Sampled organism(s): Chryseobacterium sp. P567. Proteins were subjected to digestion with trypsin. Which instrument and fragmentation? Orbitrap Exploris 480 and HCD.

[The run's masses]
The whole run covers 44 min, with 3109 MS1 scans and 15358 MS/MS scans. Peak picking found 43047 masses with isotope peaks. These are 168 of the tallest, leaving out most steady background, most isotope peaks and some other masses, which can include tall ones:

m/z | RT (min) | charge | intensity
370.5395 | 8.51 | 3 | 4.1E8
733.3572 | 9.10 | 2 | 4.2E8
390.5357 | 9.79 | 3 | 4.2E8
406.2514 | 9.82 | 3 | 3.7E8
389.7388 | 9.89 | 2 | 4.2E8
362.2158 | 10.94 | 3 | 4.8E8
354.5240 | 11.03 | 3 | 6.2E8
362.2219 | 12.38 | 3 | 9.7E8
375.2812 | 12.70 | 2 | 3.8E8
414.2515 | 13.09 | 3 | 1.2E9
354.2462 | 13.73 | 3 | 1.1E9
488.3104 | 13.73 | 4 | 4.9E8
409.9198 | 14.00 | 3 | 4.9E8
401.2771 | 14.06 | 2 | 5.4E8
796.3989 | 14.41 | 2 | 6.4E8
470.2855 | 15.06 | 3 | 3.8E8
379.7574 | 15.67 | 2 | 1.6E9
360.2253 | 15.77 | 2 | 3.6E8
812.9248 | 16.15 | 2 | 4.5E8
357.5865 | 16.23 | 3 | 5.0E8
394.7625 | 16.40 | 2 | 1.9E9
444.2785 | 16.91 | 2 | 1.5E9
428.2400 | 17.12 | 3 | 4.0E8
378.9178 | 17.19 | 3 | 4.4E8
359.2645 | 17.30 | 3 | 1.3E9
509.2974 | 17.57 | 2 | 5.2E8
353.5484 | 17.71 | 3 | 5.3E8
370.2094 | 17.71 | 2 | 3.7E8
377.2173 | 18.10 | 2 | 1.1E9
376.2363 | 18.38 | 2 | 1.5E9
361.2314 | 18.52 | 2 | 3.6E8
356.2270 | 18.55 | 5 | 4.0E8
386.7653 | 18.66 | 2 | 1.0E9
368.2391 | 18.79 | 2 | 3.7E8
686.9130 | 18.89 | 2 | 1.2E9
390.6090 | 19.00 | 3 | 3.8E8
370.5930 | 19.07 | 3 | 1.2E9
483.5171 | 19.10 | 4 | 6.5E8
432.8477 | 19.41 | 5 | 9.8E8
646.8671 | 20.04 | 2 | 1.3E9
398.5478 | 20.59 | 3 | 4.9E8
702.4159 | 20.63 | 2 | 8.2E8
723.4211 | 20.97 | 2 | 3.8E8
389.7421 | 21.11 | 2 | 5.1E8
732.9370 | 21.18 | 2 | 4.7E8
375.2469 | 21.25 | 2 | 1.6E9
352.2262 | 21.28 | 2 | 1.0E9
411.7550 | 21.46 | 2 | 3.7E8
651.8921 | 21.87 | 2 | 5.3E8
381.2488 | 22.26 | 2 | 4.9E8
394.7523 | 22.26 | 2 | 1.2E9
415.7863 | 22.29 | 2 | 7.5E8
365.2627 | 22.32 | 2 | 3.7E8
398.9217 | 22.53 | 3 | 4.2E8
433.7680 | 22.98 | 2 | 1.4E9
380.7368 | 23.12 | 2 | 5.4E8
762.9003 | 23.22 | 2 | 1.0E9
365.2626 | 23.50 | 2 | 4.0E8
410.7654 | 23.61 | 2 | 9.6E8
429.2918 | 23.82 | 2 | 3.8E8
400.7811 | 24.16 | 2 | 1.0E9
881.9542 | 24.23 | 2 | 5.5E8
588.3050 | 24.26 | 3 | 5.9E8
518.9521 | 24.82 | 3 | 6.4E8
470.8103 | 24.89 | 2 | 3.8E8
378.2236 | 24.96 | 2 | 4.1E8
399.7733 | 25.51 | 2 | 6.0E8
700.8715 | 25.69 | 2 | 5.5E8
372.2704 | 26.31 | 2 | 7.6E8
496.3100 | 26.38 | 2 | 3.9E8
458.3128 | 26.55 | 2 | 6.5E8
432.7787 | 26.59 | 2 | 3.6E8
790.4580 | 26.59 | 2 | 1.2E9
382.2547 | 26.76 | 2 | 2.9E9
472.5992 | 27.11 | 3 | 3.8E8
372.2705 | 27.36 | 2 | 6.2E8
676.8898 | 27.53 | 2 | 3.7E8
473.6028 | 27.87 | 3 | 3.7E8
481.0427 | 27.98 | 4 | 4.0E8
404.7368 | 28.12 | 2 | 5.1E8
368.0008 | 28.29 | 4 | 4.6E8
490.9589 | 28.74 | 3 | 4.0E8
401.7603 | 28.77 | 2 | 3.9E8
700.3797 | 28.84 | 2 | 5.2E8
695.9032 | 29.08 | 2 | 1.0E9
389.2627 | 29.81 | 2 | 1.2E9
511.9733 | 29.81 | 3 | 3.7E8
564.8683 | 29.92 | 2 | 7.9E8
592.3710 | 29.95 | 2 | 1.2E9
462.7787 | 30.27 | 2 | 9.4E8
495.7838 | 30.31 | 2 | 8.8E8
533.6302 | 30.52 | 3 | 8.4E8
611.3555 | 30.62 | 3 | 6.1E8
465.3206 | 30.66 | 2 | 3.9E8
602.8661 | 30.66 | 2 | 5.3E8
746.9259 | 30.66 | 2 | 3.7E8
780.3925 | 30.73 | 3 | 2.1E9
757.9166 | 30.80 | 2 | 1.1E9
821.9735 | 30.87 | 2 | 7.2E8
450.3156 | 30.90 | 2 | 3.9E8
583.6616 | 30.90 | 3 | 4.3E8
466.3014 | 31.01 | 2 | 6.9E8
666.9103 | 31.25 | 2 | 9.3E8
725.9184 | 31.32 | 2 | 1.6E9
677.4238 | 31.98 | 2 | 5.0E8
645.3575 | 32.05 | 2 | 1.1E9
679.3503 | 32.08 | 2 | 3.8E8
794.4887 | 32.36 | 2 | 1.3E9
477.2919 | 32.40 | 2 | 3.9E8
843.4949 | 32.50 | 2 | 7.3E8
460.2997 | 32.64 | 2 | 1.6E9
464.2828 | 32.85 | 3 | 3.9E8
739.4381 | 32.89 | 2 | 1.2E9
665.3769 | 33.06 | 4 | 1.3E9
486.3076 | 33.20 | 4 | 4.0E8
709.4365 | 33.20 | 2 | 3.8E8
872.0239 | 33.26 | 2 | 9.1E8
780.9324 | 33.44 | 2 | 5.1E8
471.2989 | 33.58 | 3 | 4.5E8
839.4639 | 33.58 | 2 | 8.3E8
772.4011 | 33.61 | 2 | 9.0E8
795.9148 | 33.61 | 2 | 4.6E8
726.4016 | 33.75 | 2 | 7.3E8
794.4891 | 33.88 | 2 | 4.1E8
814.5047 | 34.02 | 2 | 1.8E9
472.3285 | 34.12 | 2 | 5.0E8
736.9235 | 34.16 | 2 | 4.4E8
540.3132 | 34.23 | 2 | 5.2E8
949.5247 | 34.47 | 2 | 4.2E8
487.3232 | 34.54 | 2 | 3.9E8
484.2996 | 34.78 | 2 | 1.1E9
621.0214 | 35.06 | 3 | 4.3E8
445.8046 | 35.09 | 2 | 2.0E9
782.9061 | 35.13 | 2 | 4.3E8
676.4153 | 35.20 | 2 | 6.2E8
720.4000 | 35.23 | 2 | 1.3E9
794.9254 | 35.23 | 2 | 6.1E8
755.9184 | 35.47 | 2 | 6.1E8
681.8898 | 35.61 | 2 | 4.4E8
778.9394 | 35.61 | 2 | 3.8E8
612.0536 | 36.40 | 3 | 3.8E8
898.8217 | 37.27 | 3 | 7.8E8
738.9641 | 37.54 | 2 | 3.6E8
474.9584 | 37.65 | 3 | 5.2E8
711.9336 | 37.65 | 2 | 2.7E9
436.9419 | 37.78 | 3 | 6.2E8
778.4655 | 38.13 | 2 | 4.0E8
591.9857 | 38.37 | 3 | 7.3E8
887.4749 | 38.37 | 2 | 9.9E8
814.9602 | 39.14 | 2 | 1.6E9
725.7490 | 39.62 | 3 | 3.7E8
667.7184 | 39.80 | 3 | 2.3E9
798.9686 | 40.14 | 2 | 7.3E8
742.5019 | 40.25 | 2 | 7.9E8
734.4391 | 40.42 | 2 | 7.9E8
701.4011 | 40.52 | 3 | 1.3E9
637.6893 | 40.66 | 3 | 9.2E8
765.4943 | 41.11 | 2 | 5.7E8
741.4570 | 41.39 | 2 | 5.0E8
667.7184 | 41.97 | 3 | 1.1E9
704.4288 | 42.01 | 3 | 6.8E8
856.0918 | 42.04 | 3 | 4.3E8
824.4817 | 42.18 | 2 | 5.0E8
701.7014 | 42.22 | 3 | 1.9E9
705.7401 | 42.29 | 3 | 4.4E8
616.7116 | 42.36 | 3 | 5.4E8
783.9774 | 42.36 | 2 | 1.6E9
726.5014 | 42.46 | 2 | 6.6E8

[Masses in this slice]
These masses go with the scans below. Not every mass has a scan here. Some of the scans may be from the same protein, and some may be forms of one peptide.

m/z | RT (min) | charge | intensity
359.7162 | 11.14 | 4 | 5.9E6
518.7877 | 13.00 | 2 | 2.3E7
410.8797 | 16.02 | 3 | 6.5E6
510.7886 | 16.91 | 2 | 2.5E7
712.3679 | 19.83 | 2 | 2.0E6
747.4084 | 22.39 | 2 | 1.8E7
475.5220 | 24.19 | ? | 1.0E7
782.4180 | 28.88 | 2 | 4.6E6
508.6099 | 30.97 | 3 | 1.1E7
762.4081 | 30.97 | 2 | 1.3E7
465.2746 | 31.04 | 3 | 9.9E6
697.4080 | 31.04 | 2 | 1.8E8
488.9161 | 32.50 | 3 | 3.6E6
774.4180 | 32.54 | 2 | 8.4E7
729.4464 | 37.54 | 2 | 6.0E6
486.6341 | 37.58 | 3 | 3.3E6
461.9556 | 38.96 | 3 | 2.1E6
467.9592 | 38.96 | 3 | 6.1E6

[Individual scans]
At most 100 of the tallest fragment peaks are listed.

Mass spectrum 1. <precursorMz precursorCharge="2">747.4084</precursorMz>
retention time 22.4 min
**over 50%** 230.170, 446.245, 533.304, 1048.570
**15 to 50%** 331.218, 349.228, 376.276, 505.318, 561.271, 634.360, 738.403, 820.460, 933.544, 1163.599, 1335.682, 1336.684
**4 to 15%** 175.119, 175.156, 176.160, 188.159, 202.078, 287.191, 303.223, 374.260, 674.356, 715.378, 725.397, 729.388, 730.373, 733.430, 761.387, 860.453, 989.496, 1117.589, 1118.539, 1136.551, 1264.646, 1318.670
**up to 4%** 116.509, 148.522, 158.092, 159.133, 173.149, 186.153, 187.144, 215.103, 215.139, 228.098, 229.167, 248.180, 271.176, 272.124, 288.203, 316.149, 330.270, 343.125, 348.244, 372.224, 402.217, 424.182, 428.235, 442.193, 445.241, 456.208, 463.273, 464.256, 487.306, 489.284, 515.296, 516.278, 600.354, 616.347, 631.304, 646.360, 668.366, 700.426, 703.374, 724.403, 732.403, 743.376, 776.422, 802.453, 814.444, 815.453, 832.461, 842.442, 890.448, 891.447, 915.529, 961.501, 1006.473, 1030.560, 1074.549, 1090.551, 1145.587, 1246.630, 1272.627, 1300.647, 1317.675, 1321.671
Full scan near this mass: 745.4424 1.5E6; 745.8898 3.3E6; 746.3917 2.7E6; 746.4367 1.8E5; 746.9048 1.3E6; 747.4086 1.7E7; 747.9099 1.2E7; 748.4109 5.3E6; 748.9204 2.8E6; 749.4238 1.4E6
Best match: (+229.16)-TN(+0.98)DISVEEK(+229.16) (99%)
Assignments: 230.170 (cleaved tag); 303.223 (a1); 316.149 (int DIS); 331.218 (b1); 376.276 (y1); 402.217 (y5-17(2+)); 428.235 (b2-18); 446.245 (b2); 487.306 (y2-18); 505.318 (y2); 516.278 (y7-17(2+)); 561.271 (b3); 616.347 (y3-18); 634.360 (y3); 646.360 (a4); 674.356 (b4); 733.430 (y4); 738.403 (precursor-18(2+)); 743.376 (b5-18); 761.387 (b5); 802.453 (y5-18); 820.460 (y5); 832.461 (a6); 842.442 (b6-18); 860.453 (b6); 915.529 (y6-18); 933.544 (y6); 961.501 (a7); 989.496 (b7); 1030.560 (y7-18); 1048.570 (y7); 1090.551 (a8); 1118.539 (b8); 1145.587 (y8-18); 1163.599 (y8)

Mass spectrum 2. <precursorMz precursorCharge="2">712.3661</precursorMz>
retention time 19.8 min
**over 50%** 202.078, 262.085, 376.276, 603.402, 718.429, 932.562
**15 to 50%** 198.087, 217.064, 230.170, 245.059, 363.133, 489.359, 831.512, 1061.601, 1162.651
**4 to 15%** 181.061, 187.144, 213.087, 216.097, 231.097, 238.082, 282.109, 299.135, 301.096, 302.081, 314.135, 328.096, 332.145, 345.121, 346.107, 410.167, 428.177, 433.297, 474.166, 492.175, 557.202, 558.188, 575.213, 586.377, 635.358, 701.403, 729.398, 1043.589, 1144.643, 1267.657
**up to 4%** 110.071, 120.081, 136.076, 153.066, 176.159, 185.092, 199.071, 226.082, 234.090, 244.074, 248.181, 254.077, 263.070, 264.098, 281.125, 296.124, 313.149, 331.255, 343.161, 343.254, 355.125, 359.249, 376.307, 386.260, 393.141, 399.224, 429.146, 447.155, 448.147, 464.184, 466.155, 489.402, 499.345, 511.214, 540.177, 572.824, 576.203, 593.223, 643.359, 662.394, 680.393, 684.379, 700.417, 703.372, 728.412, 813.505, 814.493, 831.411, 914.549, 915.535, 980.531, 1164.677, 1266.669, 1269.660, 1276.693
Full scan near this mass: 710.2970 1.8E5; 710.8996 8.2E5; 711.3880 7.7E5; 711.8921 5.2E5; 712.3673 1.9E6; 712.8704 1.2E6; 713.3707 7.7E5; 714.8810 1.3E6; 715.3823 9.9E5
Best match: M(+15.99)NTETIDNIK(+229.16) (99%)
Assignments: 198.087 (b2-64); 213.087 (int TE-18); 216.097 (int NT); 230.170 (cleaved tag); 231.097 (int TE); 234.090 (a2); 244.074 (b2-18); 245.059 (b2-17); 262.085 (b2); 299.135 (b3-64); 314.135 (int TET-18); 332.145 (int TET); 343.161 (int IDN); 345.121 (b3-18); 346.107 (b3-17); 359.249 (y1-17); 363.133 (b3); 376.276 (y1); 428.177 (b4-64); 464.184 (a4); 474.166 (b4-18); 489.359 (y2); 492.175 (b4); 572.824 (y8-18(2+)); 575.213 (b5-18); 586.377 (y3-17); 593.223 (b5); 603.402 (y3); 700.417 (y4-18); 701.403 (y4-17); 718.429 (y4); 813.505 (y5-18); 814.493 (y5-17); 831.512 (y5); 914.549 (y6-18); 915.535 (y6-17); 932.562 (y6); 1043.589 (y7-18); 1061.601 (y7); 1144.643 (y8-18); 1162.651 (y8); 1276.693 (y9)

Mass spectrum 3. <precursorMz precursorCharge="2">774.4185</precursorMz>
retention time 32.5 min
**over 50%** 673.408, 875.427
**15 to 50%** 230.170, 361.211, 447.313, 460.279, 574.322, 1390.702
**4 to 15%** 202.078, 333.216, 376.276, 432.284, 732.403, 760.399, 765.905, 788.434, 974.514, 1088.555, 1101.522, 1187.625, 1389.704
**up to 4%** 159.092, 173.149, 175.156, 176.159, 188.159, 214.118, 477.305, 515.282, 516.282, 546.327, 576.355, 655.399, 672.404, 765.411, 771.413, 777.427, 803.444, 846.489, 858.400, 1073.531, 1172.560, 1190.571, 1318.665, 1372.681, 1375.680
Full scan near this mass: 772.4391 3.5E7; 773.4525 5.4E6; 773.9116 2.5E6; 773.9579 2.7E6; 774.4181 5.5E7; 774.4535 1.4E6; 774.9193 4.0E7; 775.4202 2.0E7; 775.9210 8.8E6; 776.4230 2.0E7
Best match: (+229.16)-MVNWDPEAK(+229.16) (99%)
Assignments: 159.092 (imm. W); 214.118 (int VN); 230.170 (cleaved tag); 333.216 (a1); 361.211 (b1); 376.276 (y1); 432.284 (a2); 447.313 (y2); 460.279 (b2); 546.327 (a3); 574.322 (b3); 576.355 (y3); 655.399 (y4-18); 673.408 (y4); 732.403 (a4); 760.399 (b4); 765.411 (precursor-18(2+)); 765.905 (precursor-17(2+)); 771.413 (y5-17); 788.434 (y5); 858.400 (b5-17); 875.427 (b5); 974.514 (y6); 1073.531 (a7); 1088.555 (y7); 1101.522 (b7); 1172.560 (b8); 1187.625 (y8)

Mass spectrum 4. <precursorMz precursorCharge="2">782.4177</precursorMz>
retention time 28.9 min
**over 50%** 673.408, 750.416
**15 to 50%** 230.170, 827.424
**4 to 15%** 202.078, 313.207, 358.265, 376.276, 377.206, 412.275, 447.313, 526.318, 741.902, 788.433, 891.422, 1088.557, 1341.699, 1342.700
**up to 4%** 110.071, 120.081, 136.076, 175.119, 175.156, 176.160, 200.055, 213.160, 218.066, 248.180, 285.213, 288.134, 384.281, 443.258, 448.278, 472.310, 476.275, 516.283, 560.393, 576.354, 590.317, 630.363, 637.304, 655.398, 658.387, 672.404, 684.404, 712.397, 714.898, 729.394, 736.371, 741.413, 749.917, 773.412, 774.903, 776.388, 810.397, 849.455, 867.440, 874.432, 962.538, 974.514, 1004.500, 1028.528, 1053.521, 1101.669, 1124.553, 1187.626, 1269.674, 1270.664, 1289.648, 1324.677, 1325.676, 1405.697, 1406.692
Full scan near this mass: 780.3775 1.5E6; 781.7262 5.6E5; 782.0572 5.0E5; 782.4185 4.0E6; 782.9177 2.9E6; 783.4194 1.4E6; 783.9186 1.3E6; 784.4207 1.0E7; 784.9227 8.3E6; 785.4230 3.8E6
Relative to scan 3, this peptide measures about 16.00 Da heavier. Recurring here: that scan's y1, y2, y3, y4, y5, y6, y7 and y8. Shifted by that mass: that scan's b1 to 377.206, b2 to 476.275, b3 to 590.317, b5 to 891.422.
Best match: (+229.16)-M(+15.99)VNWDPEAK(+229.16) (99%)
Assignments: 230.170 (cleaved tag); 358.265 (y1-18); 376.276 (y1); 377.206 (b1); 412.275 (b2-64); 447.313 (y2); 448.278 (a2); 476.275 (b2); 526.318 (b3-64); 576.354 (y3); 590.317 (b3); 655.398 (y4-18); 673.408 (y4); 712.397 (b4-64); 750.416 (precursor-64(2+)); 773.412 (precursor-18(2+)); 788.433 (y5); 827.424 (b5-64); 891.422 (b5); 974.514 (y6); 1053.521 (b7-64); 1088.557 (y7); 1124.553 (b8-64); 1187.626 (y8)

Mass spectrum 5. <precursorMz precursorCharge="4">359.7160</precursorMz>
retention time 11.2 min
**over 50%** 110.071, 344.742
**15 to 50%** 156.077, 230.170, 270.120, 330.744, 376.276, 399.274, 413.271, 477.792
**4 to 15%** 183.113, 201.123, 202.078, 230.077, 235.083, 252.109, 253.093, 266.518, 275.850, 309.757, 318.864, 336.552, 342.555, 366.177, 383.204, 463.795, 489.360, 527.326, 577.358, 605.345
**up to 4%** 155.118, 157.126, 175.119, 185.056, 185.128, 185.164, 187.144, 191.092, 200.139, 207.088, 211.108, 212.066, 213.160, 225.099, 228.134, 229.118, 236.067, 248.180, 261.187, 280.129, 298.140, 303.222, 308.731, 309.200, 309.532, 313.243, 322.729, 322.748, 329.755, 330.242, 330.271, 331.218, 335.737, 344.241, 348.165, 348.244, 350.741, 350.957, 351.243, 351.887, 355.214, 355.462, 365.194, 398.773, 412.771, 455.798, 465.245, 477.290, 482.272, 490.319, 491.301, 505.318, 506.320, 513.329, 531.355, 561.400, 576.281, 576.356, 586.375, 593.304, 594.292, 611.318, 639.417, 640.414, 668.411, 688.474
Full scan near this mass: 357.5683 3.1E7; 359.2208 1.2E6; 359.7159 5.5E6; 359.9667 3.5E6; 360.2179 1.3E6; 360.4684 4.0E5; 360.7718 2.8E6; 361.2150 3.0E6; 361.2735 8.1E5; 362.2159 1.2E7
Best match: (+229.16)-TK(+229.16)HEVINH (99%)
Assignments: 110.071 (imm. H); 156.077 (y1); 185.164 (int VI-28); 200.139 (int IN-28); 201.123 (int EV-28); 211.108 (int EV-18); 213.160 (int VI); 228.134 (int IN); 229.118 (int EV); 230.170 (cleaved tag); 252.109 (y2-18); 253.093 (y2-17); 270.120 (y2); 275.850 (b3(3+)); 303.222 (a1); 318.864 (b4(3+)); 331.218 (b1); 335.737 (b2-18(2+)); 344.742 (b2(2+)); 351.887 (b5(3+)); 355.214 (precursor-18(4+)); 355.462 (precursor-17(4+)); 365.194 (y3-18); 366.177 (y3-17); 383.204 (y3); 413.271 (b3(2+)); 465.245 (y4-17); 477.792 (b4(2+)); 482.272 (y4); 527.326 (b5(2+)); 593.304 (y5-18); 594.292 (y5-17); 611.318 (y5); 688.474 (b2)

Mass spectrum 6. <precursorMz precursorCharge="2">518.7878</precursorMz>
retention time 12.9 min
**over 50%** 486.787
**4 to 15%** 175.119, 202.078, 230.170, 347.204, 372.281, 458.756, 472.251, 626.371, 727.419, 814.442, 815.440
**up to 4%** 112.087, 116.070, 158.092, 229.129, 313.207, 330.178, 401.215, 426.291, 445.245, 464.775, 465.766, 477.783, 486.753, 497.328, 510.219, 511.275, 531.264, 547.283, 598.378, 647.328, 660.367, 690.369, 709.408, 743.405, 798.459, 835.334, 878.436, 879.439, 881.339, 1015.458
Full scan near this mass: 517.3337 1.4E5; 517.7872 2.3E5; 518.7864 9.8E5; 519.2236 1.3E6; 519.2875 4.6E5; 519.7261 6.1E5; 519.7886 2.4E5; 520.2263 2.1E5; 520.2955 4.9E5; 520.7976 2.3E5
Best match: (+229.16)-M(+15.99)IAETAR (90%)
Assignments: 112.087 (imm. R-17); 158.092 (y1-17); 175.119 (y1); 229.129 (y2-17); 230.170 (cleaved tag); 330.178 (y3-17); 347.204 (y3); 426.291 (b2-64); 486.787 (precursor-64(2+)); 497.328 (b3-64); 547.283 (y5); 626.371 (b4-64); 660.367 (y6); 690.369 (b4); 727.419 (b5-64); 798.459 (b6-64)

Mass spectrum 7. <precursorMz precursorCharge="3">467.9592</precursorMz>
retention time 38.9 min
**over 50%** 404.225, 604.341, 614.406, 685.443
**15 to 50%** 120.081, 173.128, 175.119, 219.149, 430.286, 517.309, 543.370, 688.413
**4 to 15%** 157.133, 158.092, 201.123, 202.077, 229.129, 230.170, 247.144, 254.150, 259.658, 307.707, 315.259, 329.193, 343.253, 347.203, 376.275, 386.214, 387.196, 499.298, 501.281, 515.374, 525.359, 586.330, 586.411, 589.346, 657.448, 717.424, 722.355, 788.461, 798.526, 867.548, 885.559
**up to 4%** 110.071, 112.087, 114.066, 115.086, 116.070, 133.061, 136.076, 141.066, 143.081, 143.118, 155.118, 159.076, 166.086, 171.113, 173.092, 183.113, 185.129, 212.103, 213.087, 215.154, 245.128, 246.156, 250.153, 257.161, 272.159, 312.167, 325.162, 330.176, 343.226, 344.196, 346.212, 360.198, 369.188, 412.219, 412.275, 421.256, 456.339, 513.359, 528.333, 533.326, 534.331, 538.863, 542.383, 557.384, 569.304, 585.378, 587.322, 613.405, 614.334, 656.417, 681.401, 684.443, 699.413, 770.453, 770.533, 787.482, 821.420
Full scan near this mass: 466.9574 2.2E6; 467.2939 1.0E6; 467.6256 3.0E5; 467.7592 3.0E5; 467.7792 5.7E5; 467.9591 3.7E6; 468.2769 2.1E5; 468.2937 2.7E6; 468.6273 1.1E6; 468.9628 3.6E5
Best match: (+229.16)-ISIAALSLGTAR (99%)
Assignments: 112.087 (imm. R-17); 115.086 (int AA-28); 141.066 (int GT-18); 143.081 (int AA); 143.118 (int LG-28); 157.133 (int IA-28); 158.092 (y1-17); 159.076 (int GT); 171.113 (int LG); 173.092 (int TA); 173.128 (int SI-28); 175.119 (y1); 183.113 (int SI-18); 185.129 (int IA); 201.123 (int SI); 229.129 (y2-17); 230.170 (cleaved tag); 246.156 (y2); 250.153 (y5-18(2+)); 254.150 (int SIA-18); 272.159 (int SIA); 315.259 (a1); 329.193 (y3-18); 330.176 (y3-17); 343.253 (b1); 347.203 (y3); 386.214 (y4-18); 387.196 (y4-17); 404.225 (y4); 412.275 (b2-18); 430.286 (b2); 499.298 (y5-18); 515.374 (a3); 517.309 (y5); 525.359 (b3-18); 543.370 (b3); 586.330 (y6-18); 586.411 (a4); 604.341 (y6); 614.406 (b4); 657.448 (a5); 685.443 (b5); 699.413 (y7-18); 717.424 (y7); 770.453 (y8-18); 770.533 (a6); 788.461 (y8); 798.526 (b6); 867.548 (b7-18); 885.559 (b7)

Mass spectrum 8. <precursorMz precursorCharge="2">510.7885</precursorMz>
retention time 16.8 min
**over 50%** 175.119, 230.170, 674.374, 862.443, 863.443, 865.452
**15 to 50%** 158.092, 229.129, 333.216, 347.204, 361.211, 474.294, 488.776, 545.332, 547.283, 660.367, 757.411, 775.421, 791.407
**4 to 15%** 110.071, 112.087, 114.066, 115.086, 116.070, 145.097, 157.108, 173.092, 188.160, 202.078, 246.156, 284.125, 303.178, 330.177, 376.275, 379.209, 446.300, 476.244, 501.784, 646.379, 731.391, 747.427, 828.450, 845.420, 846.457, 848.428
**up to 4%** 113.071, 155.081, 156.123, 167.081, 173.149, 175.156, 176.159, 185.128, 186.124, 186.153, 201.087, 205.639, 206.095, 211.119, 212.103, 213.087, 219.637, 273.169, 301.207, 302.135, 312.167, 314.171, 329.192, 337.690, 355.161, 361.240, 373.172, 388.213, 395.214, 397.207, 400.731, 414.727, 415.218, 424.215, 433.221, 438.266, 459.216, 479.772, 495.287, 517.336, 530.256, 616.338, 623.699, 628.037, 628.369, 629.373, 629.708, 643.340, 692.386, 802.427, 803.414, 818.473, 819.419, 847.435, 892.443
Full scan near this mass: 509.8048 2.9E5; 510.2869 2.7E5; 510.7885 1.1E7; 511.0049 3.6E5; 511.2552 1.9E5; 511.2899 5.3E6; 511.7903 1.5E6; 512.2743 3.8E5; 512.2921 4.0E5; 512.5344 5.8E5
Relative to scan 6, the neutral mass is about 16.00 Da lighter. The peaks in common include scan 6's y1, y3, y5 and y6. Shifted by that mass: that scan's b4 to 674.374.
Best match: (+229.16)-MIAETAR (99%)
Assignments: 112.087 (imm. R-17); 145.097 (int TA-28); 155.081 (int TA-18); 157.108 (y1-18); 158.092 (y1-17); 173.092 (int TA); 175.119 (y1); 185.128 (int IA); 201.087 (int AE); 229.129 (y2-17); 230.170 (cleaved tag); 246.156 (y2); 284.125 (int AET-18); 302.135 (int AET); 314.171 (int IAE); 329.192 (y3-18); 330.177 (y3-17); 333.216 (a1); 347.204 (y3); 361.211 (b1); 373.172 (int AETA); 415.218 (int IAET); 446.300 (a2); 459.216 (y4-17); 474.294 (b2); 476.244 (y4); 501.784 (precursor-18(2+)); 517.336 (a3); 530.256 (y5-17); 545.332 (b3); 547.283 (y5); 643.340 (y6-17); 646.379 (a4); 660.367 (y6); 674.374 (b4); 747.427 (a5); 757.411 (b5-18); 775.421 (b5); 828.450 (b6-18); 846.457 (b6)

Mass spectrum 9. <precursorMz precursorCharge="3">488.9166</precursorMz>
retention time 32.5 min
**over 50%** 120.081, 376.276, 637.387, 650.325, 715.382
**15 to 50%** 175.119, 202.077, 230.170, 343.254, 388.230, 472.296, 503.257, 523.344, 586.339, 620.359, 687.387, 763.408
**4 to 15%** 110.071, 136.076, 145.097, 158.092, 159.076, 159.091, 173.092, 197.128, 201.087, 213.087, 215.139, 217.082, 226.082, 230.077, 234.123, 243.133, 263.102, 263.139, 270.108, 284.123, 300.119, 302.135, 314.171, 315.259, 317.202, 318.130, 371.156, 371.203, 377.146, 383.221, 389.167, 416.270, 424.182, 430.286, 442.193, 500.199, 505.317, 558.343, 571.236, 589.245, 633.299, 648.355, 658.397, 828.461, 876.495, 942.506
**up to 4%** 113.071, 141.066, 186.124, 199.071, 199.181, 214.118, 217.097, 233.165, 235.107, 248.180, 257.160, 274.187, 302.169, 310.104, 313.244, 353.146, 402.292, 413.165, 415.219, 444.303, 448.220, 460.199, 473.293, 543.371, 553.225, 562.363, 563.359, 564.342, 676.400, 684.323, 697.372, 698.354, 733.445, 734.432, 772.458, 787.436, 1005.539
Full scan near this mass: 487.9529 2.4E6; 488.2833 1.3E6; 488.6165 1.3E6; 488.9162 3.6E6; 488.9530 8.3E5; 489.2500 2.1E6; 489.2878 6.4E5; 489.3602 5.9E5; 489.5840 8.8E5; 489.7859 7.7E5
Best match: ASETAELIFDNVR (99%)
Assignments: 120.081 (imm. F); 141.066 (b2-18); 158.092 (y1-17); 159.076 (b2); 175.119 (y1); 257.160 (y2-17); 270.108 (b3-18); 274.187 (y2); 284.123 (int ETA-18); 300.119 (int SET-18); 302.135 (int ETA); 314.171 (int AEL); 318.130 (int SET); 371.156 (b4-18); 371.203 (y3-17); 377.146 (int FDN); 388.230 (y3); 389.167 (b4); 415.219 (int TAEL); 442.193 (b5-18); 460.199 (b5); 503.257 (y4); 571.236 (b6-18); 589.245 (b6); 633.299 (y5-17); 650.325 (y5); 684.323 (b7-18); 763.408 (y6); 876.495 (y7); 1005.539 (y8)

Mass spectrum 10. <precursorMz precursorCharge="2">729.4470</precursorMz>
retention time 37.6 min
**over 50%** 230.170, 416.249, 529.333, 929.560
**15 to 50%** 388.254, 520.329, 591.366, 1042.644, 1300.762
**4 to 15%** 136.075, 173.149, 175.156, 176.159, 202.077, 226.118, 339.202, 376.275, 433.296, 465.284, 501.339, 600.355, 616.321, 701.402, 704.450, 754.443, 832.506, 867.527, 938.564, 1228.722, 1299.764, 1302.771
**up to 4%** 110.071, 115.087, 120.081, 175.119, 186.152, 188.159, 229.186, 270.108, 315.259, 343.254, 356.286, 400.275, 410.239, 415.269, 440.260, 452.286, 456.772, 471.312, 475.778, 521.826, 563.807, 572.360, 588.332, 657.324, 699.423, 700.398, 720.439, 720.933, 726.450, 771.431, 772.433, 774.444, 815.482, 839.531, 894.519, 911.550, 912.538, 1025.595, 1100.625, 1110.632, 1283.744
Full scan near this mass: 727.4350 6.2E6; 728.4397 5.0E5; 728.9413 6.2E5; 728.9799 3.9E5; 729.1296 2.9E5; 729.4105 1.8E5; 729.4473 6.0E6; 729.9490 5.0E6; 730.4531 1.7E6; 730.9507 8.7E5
Best match: (+229.16)-WLPQLASGK(+229.16) (99%)
Assignments: 226.118 (int PQ); 230.170 (cleaved tag); 339.202 (int LPQ); 376.275 (y1); 388.254 (a1); 410.239 (int PQLA); 416.249 (b1); 433.296 (y2); 452.286 (int LPQL); 456.772 (y7-17(2+)); 465.284 (y7(2+)); 501.339 (a2); 520.329 (y3); 521.826 (y8(2+)); 529.333 (b2); 591.366 (y4); 704.450 (y5); 720.439 (precursor-18(2+)); 720.933 (precursor-17(2+)); 726.450 (a4); 754.443 (b4); 815.482 (y6-17); 832.506 (y6); 839.531 (a5); 867.527 (b5); 911.550 (y7-18); 912.538 (y7-17); 929.560 (y7); 938.564 (b6); 1025.595 (b7); 1042.644 (y8)

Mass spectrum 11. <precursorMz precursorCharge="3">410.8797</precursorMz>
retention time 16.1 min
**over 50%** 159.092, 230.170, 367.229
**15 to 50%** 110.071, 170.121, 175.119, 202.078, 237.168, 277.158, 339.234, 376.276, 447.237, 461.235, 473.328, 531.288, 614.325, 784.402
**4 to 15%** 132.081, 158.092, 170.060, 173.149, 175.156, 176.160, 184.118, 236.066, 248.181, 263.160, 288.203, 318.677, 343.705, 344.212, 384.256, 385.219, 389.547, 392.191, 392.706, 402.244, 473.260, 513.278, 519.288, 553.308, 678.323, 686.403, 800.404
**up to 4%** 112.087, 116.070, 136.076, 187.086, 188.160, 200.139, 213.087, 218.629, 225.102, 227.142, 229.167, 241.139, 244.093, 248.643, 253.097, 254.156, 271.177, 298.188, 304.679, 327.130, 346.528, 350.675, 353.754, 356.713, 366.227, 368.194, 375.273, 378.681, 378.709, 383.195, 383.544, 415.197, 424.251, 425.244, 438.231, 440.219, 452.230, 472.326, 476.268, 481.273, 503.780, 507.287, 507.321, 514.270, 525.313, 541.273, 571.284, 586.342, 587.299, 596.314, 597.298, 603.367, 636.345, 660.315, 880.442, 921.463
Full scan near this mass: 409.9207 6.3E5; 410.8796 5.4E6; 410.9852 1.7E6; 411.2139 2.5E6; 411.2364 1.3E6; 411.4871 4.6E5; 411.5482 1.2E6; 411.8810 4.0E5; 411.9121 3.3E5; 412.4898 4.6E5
Best match: (+229.16)-HWM(+15.99)ENIR (99%)
Assignments: 110.071 (imm. H); 112.087 (imm. R-17); 158.092 (y1-17); 159.092 (imm. W); 175.119 (y1); 184.118 (b1(2+)); 230.170 (cleaved tag); 244.093 (int EN); 271.177 (y2-17); 277.158 (b2(2+)); 288.203 (y2); 339.234 (a1); 350.675 (b3(2+)); 367.229 (b1); 385.219 (y3-17); 389.547 (precursor-64(3+)); 402.244 (y3); 415.197 (b4(2+)); 513.278 (y4-18); 525.313 (a2); 531.288 (y4); 553.308 (b2); 614.325 (y5-64); 636.345 (b3-64); 660.315 (y5-18); 678.323 (y5); 800.404 (y6-64)

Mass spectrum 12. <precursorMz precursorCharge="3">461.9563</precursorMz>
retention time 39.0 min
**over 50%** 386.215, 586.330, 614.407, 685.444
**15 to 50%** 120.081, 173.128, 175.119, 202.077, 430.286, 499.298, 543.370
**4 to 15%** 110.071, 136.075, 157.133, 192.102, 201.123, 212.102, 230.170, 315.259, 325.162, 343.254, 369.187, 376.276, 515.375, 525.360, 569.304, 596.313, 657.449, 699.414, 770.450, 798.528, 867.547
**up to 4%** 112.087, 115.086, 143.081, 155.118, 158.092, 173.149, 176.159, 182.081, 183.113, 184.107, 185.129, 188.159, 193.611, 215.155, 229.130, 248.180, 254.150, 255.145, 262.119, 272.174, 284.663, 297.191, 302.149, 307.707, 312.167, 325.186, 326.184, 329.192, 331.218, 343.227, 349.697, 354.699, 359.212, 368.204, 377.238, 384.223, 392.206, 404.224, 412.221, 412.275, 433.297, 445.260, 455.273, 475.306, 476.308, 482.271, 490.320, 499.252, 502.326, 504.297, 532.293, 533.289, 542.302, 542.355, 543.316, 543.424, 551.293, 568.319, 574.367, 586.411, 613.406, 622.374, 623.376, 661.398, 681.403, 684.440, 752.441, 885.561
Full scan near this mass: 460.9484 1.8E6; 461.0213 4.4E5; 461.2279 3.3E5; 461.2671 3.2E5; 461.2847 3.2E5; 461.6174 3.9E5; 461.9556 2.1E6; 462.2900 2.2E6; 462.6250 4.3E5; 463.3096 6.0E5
Against scan 7, the neutral mass is about 18.01 Da lighter. Recurring here: that scan's b1, b2, b3, b4, b5, b6, b7 and y1. Moved by the same mass: that scan's y3 to 329.192, y4 to 386.215, y5 to 499.298, y6 to 586.330, y7 to 699.414.
Best match: (+229.16)-ISIAALSLGT(-18.01)AR (90%)
Assignments: 112.087 (imm. R-17); 115.086 (int AA-28); 143.081 (int AA); 157.133 (int IA-28); 158.092 (y1-17); 173.128 (int SI-28); 175.119 (y1); 183.113 (int SI-18); 185.129 (int IA); 193.611 (y4(2+)); 201.123 (int SI); 212.102 (int GT(-18.01)A); 229.130 (y2-17); 230.170 (cleaved tag); 254.150 (int LGT(-18.01)); 284.663 (y6-18(2+)); 312.167 (y3-17); 315.259 (a1); 325.186 (int LGT(-18.01)A); 329.192 (y3); 343.254 (b1); 368.204 (y4-18); 369.187 (y4-17); 386.215 (y4); 412.275 (b2-18); 430.286 (b2); 482.271 (y5-17); 499.298 (y5); 515.375 (a3); 525.360 (b3-18); 543.370 (b3); 568.319 (y6-18); 569.304 (y6-17); 586.330 (y6); 586.411 (a4); 614.407 (b4); 657.449 (a5); 681.403 (y7-18); 685.444 (b5); 699.414 (y7); 752.441 (y8-18); 770.450 (y8); 798.528 (b6); 867.547 (b7-18); 885.561 (b7)

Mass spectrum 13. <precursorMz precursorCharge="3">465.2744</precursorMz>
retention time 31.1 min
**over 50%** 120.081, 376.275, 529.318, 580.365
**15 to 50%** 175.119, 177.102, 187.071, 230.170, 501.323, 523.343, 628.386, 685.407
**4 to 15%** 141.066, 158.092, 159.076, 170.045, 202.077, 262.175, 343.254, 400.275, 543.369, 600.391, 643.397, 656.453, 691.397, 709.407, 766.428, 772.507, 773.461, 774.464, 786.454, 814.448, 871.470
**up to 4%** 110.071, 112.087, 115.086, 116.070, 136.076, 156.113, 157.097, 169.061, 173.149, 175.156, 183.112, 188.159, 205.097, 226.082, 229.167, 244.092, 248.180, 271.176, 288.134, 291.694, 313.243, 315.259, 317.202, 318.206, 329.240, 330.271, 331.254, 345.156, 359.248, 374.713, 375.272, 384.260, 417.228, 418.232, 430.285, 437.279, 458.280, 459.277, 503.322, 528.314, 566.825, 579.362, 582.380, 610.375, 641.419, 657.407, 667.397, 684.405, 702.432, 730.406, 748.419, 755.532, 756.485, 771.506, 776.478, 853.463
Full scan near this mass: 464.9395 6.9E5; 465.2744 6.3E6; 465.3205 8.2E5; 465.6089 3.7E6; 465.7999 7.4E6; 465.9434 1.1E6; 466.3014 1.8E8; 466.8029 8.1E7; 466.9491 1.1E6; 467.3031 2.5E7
Best match: (+229.16)-LGEVGEGFK(+229.16) (99%)
Assignments: 120.081 (imm. F); 157.097 (int VG); 159.076 (int GE-28); 169.061 (int GE-18); 177.102 (int GF-28); 187.071 (int GE); 205.097 (int GF); 226.082 (int GEG-18); 230.170 (cleaved tag); 244.092 (int GEG); 262.175 (y2(2+)); 315.259 (a1); 343.254 (b1); 359.248 (y1-17); 374.713 (y5-18(2+)); 376.275 (y1); 400.275 (b2); 501.323 (a3); 523.343 (y2); 529.318 (b3); 580.365 (y3); 600.391 (a4); 610.375 (b4-18); 628.386 (b4); 667.397 (b5-18); 685.407 (b5); 691.397 (y4-18); 709.407 (y4); 748.419 (y5-18); 766.428 (y5); 786.454 (a6); 814.448 (b6); 853.463 (b7-18); 871.470 (b7)

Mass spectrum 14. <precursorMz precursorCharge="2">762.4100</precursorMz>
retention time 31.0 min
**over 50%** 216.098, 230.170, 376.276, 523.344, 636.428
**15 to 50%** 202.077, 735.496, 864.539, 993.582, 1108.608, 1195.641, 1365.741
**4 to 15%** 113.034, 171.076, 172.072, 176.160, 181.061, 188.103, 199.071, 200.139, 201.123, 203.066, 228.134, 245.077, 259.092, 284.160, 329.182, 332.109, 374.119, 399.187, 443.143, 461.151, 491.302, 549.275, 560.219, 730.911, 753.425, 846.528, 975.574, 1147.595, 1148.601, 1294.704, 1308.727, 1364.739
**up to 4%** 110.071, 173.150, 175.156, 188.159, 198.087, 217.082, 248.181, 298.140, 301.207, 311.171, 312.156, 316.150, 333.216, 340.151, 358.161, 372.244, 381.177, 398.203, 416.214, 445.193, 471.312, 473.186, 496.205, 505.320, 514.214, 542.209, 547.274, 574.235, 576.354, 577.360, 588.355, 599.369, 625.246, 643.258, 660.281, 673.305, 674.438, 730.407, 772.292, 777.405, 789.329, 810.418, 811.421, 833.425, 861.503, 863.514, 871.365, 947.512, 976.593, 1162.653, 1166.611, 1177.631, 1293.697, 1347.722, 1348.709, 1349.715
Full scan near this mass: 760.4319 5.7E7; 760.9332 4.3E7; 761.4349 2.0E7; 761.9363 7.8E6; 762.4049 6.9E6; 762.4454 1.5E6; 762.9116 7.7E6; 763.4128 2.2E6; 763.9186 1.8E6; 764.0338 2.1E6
Best match: TNISDEEVIFK(+229.16) (99%)
Assignments: 188.103 (a2); 198.087 (b2-18); 199.071 (b2-17); 200.139 (int NI-28); 201.123 (int IS); 203.066 (int SD); 216.098 (b2); 217.082 (int DE-28); 228.134 (int NI); 230.170 (cleaved tag); 245.077 (int DE); 259.092 (int EE); 298.140 (int ISD-18); 311.171 (b3-18); 312.156 (b3-17); 316.150 (int ISD); 329.182 (b3); 332.109 (int SDE); 340.151 (int EEV-18); 358.161 (int EEV); 374.119 (int DEE); 376.276 (y1); 398.203 (b4-18); 399.187 (b4-17); 416.214 (b4); 445.193 (int ISDE); 461.151 (int SDEE); 473.186 (int DEEV); 514.214 (b5-17); 523.344 (y2); 636.428 (y3); 643.258 (b6-17); 660.281 (b6); 735.496 (y4); 772.292 (b7-17); 789.329 (b7); 846.528 (y5-18); 864.539 (y5); 871.365 (b8-17); 975.574 (y6-18); 993.582 (y6); 1108.608 (y7); 1177.631 (y8-18); 1195.641 (y8); 1308.727 (y9)

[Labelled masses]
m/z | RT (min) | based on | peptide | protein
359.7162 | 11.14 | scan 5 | (+229.16)-TK(+229.16)HEVINH | Zinc ribbon domain (A0A411DLF6)
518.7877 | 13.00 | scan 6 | (+229.16)-M(+15.99)IAETAR | Cyclohexane-1-carbonyl-CoA dehydrogenase (A0A3G5Z578)
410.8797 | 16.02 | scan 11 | (+229.16)-HWM(+15.99)ENIR | valS
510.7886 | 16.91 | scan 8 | (+229.16)-MIAETAR | Cyclohexane-1-carbonyl-CoA dehydrogenase (A0A3G5Z578)
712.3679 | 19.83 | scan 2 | M(+15.99)NTETIDNIK(+229.16) | Cyclohexane-1-carbonyl-CoA dehydrogenase (A0A3G5Z578)
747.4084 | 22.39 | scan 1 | (+229.16)-TN(+0.98)DISVEEK(+229.16) | Zinc ribbon domain (A0A411DLF6)
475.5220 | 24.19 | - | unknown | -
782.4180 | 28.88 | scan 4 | (+229.16)-M(+15.99)VNWDPEAK(+229.16) | valS
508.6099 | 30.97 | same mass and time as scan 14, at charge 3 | TNISDEEVIFK(+229.16) | valS
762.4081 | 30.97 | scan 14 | TNISDEEVIFK(+229.16) | valS
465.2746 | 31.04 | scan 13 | (+229.16)-LGEVGEGFK(+229.16) | Cyclohexane-1-carbonyl-CoA dehydrogenase (A0A3G5Z578)
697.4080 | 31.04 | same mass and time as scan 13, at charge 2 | (+229.16)-LGEVGEGFK(+229.16) | Cyclohexane-1-carbonyl-CoA dehydrogenase (A0A3G5Z578)
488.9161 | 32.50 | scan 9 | ASETAELIFDNVR | Cyclohexane-1-carbonyl-CoA dehydrogenase (A0A3G5Z578)
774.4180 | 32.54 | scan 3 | (+229.16)-MVNWDPEAK(+229.16) | valS
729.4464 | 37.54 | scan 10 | (+229.16)-WLPQLASGK(+229.16) | Cyclohexane-1-carbonyl-CoA dehydrogenase (A0A3G5Z578)
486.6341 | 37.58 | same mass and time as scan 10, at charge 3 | (+229.16)-WLPQLASGK(+229.16) | Cyclohexane-1-carbonyl-CoA dehydrogenase (A0A3G5Z578)
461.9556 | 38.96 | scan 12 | (+229.16)-ISIAALSLGT(-18.01)AR | Cyclohexane-1-carbonyl-CoA dehydrogenase (A0A3G5Z578)
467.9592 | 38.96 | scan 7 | (+229.16)-ISIAALSLGTAR | Cyclohexane-1-carbonyl-CoA dehydrogenase (A0A3G5Z578)

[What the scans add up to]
- Scans 1 and 5: 2 peptides of Zinc ribbon domain (EU348_08440, A0A411DLF6, Chryseobacterium indologenes). These scans cover residues 4-12 and 70-77 of its 258 residues.
- Scans 2, 6, 7, 8, 9, 10, 12 and 13: 6 peptides of Cyclohexane-1-carbonyl-CoA dehydrogenase (EG352_02810, A0A3G5Z578, Chryseobacterium indologenes). These scans cover residues 1-17, 110-118, 206-218, 225-233 and 244-255 of its 379 residues.
- Scans 3, 4, 11 and 14: 3 peptides of Valine--tRNA ligase (valS, A0A5R9PMK1, Chryseobacterium indologenes). These scans cover residues 172-191 and 391-397 of its 871 residues.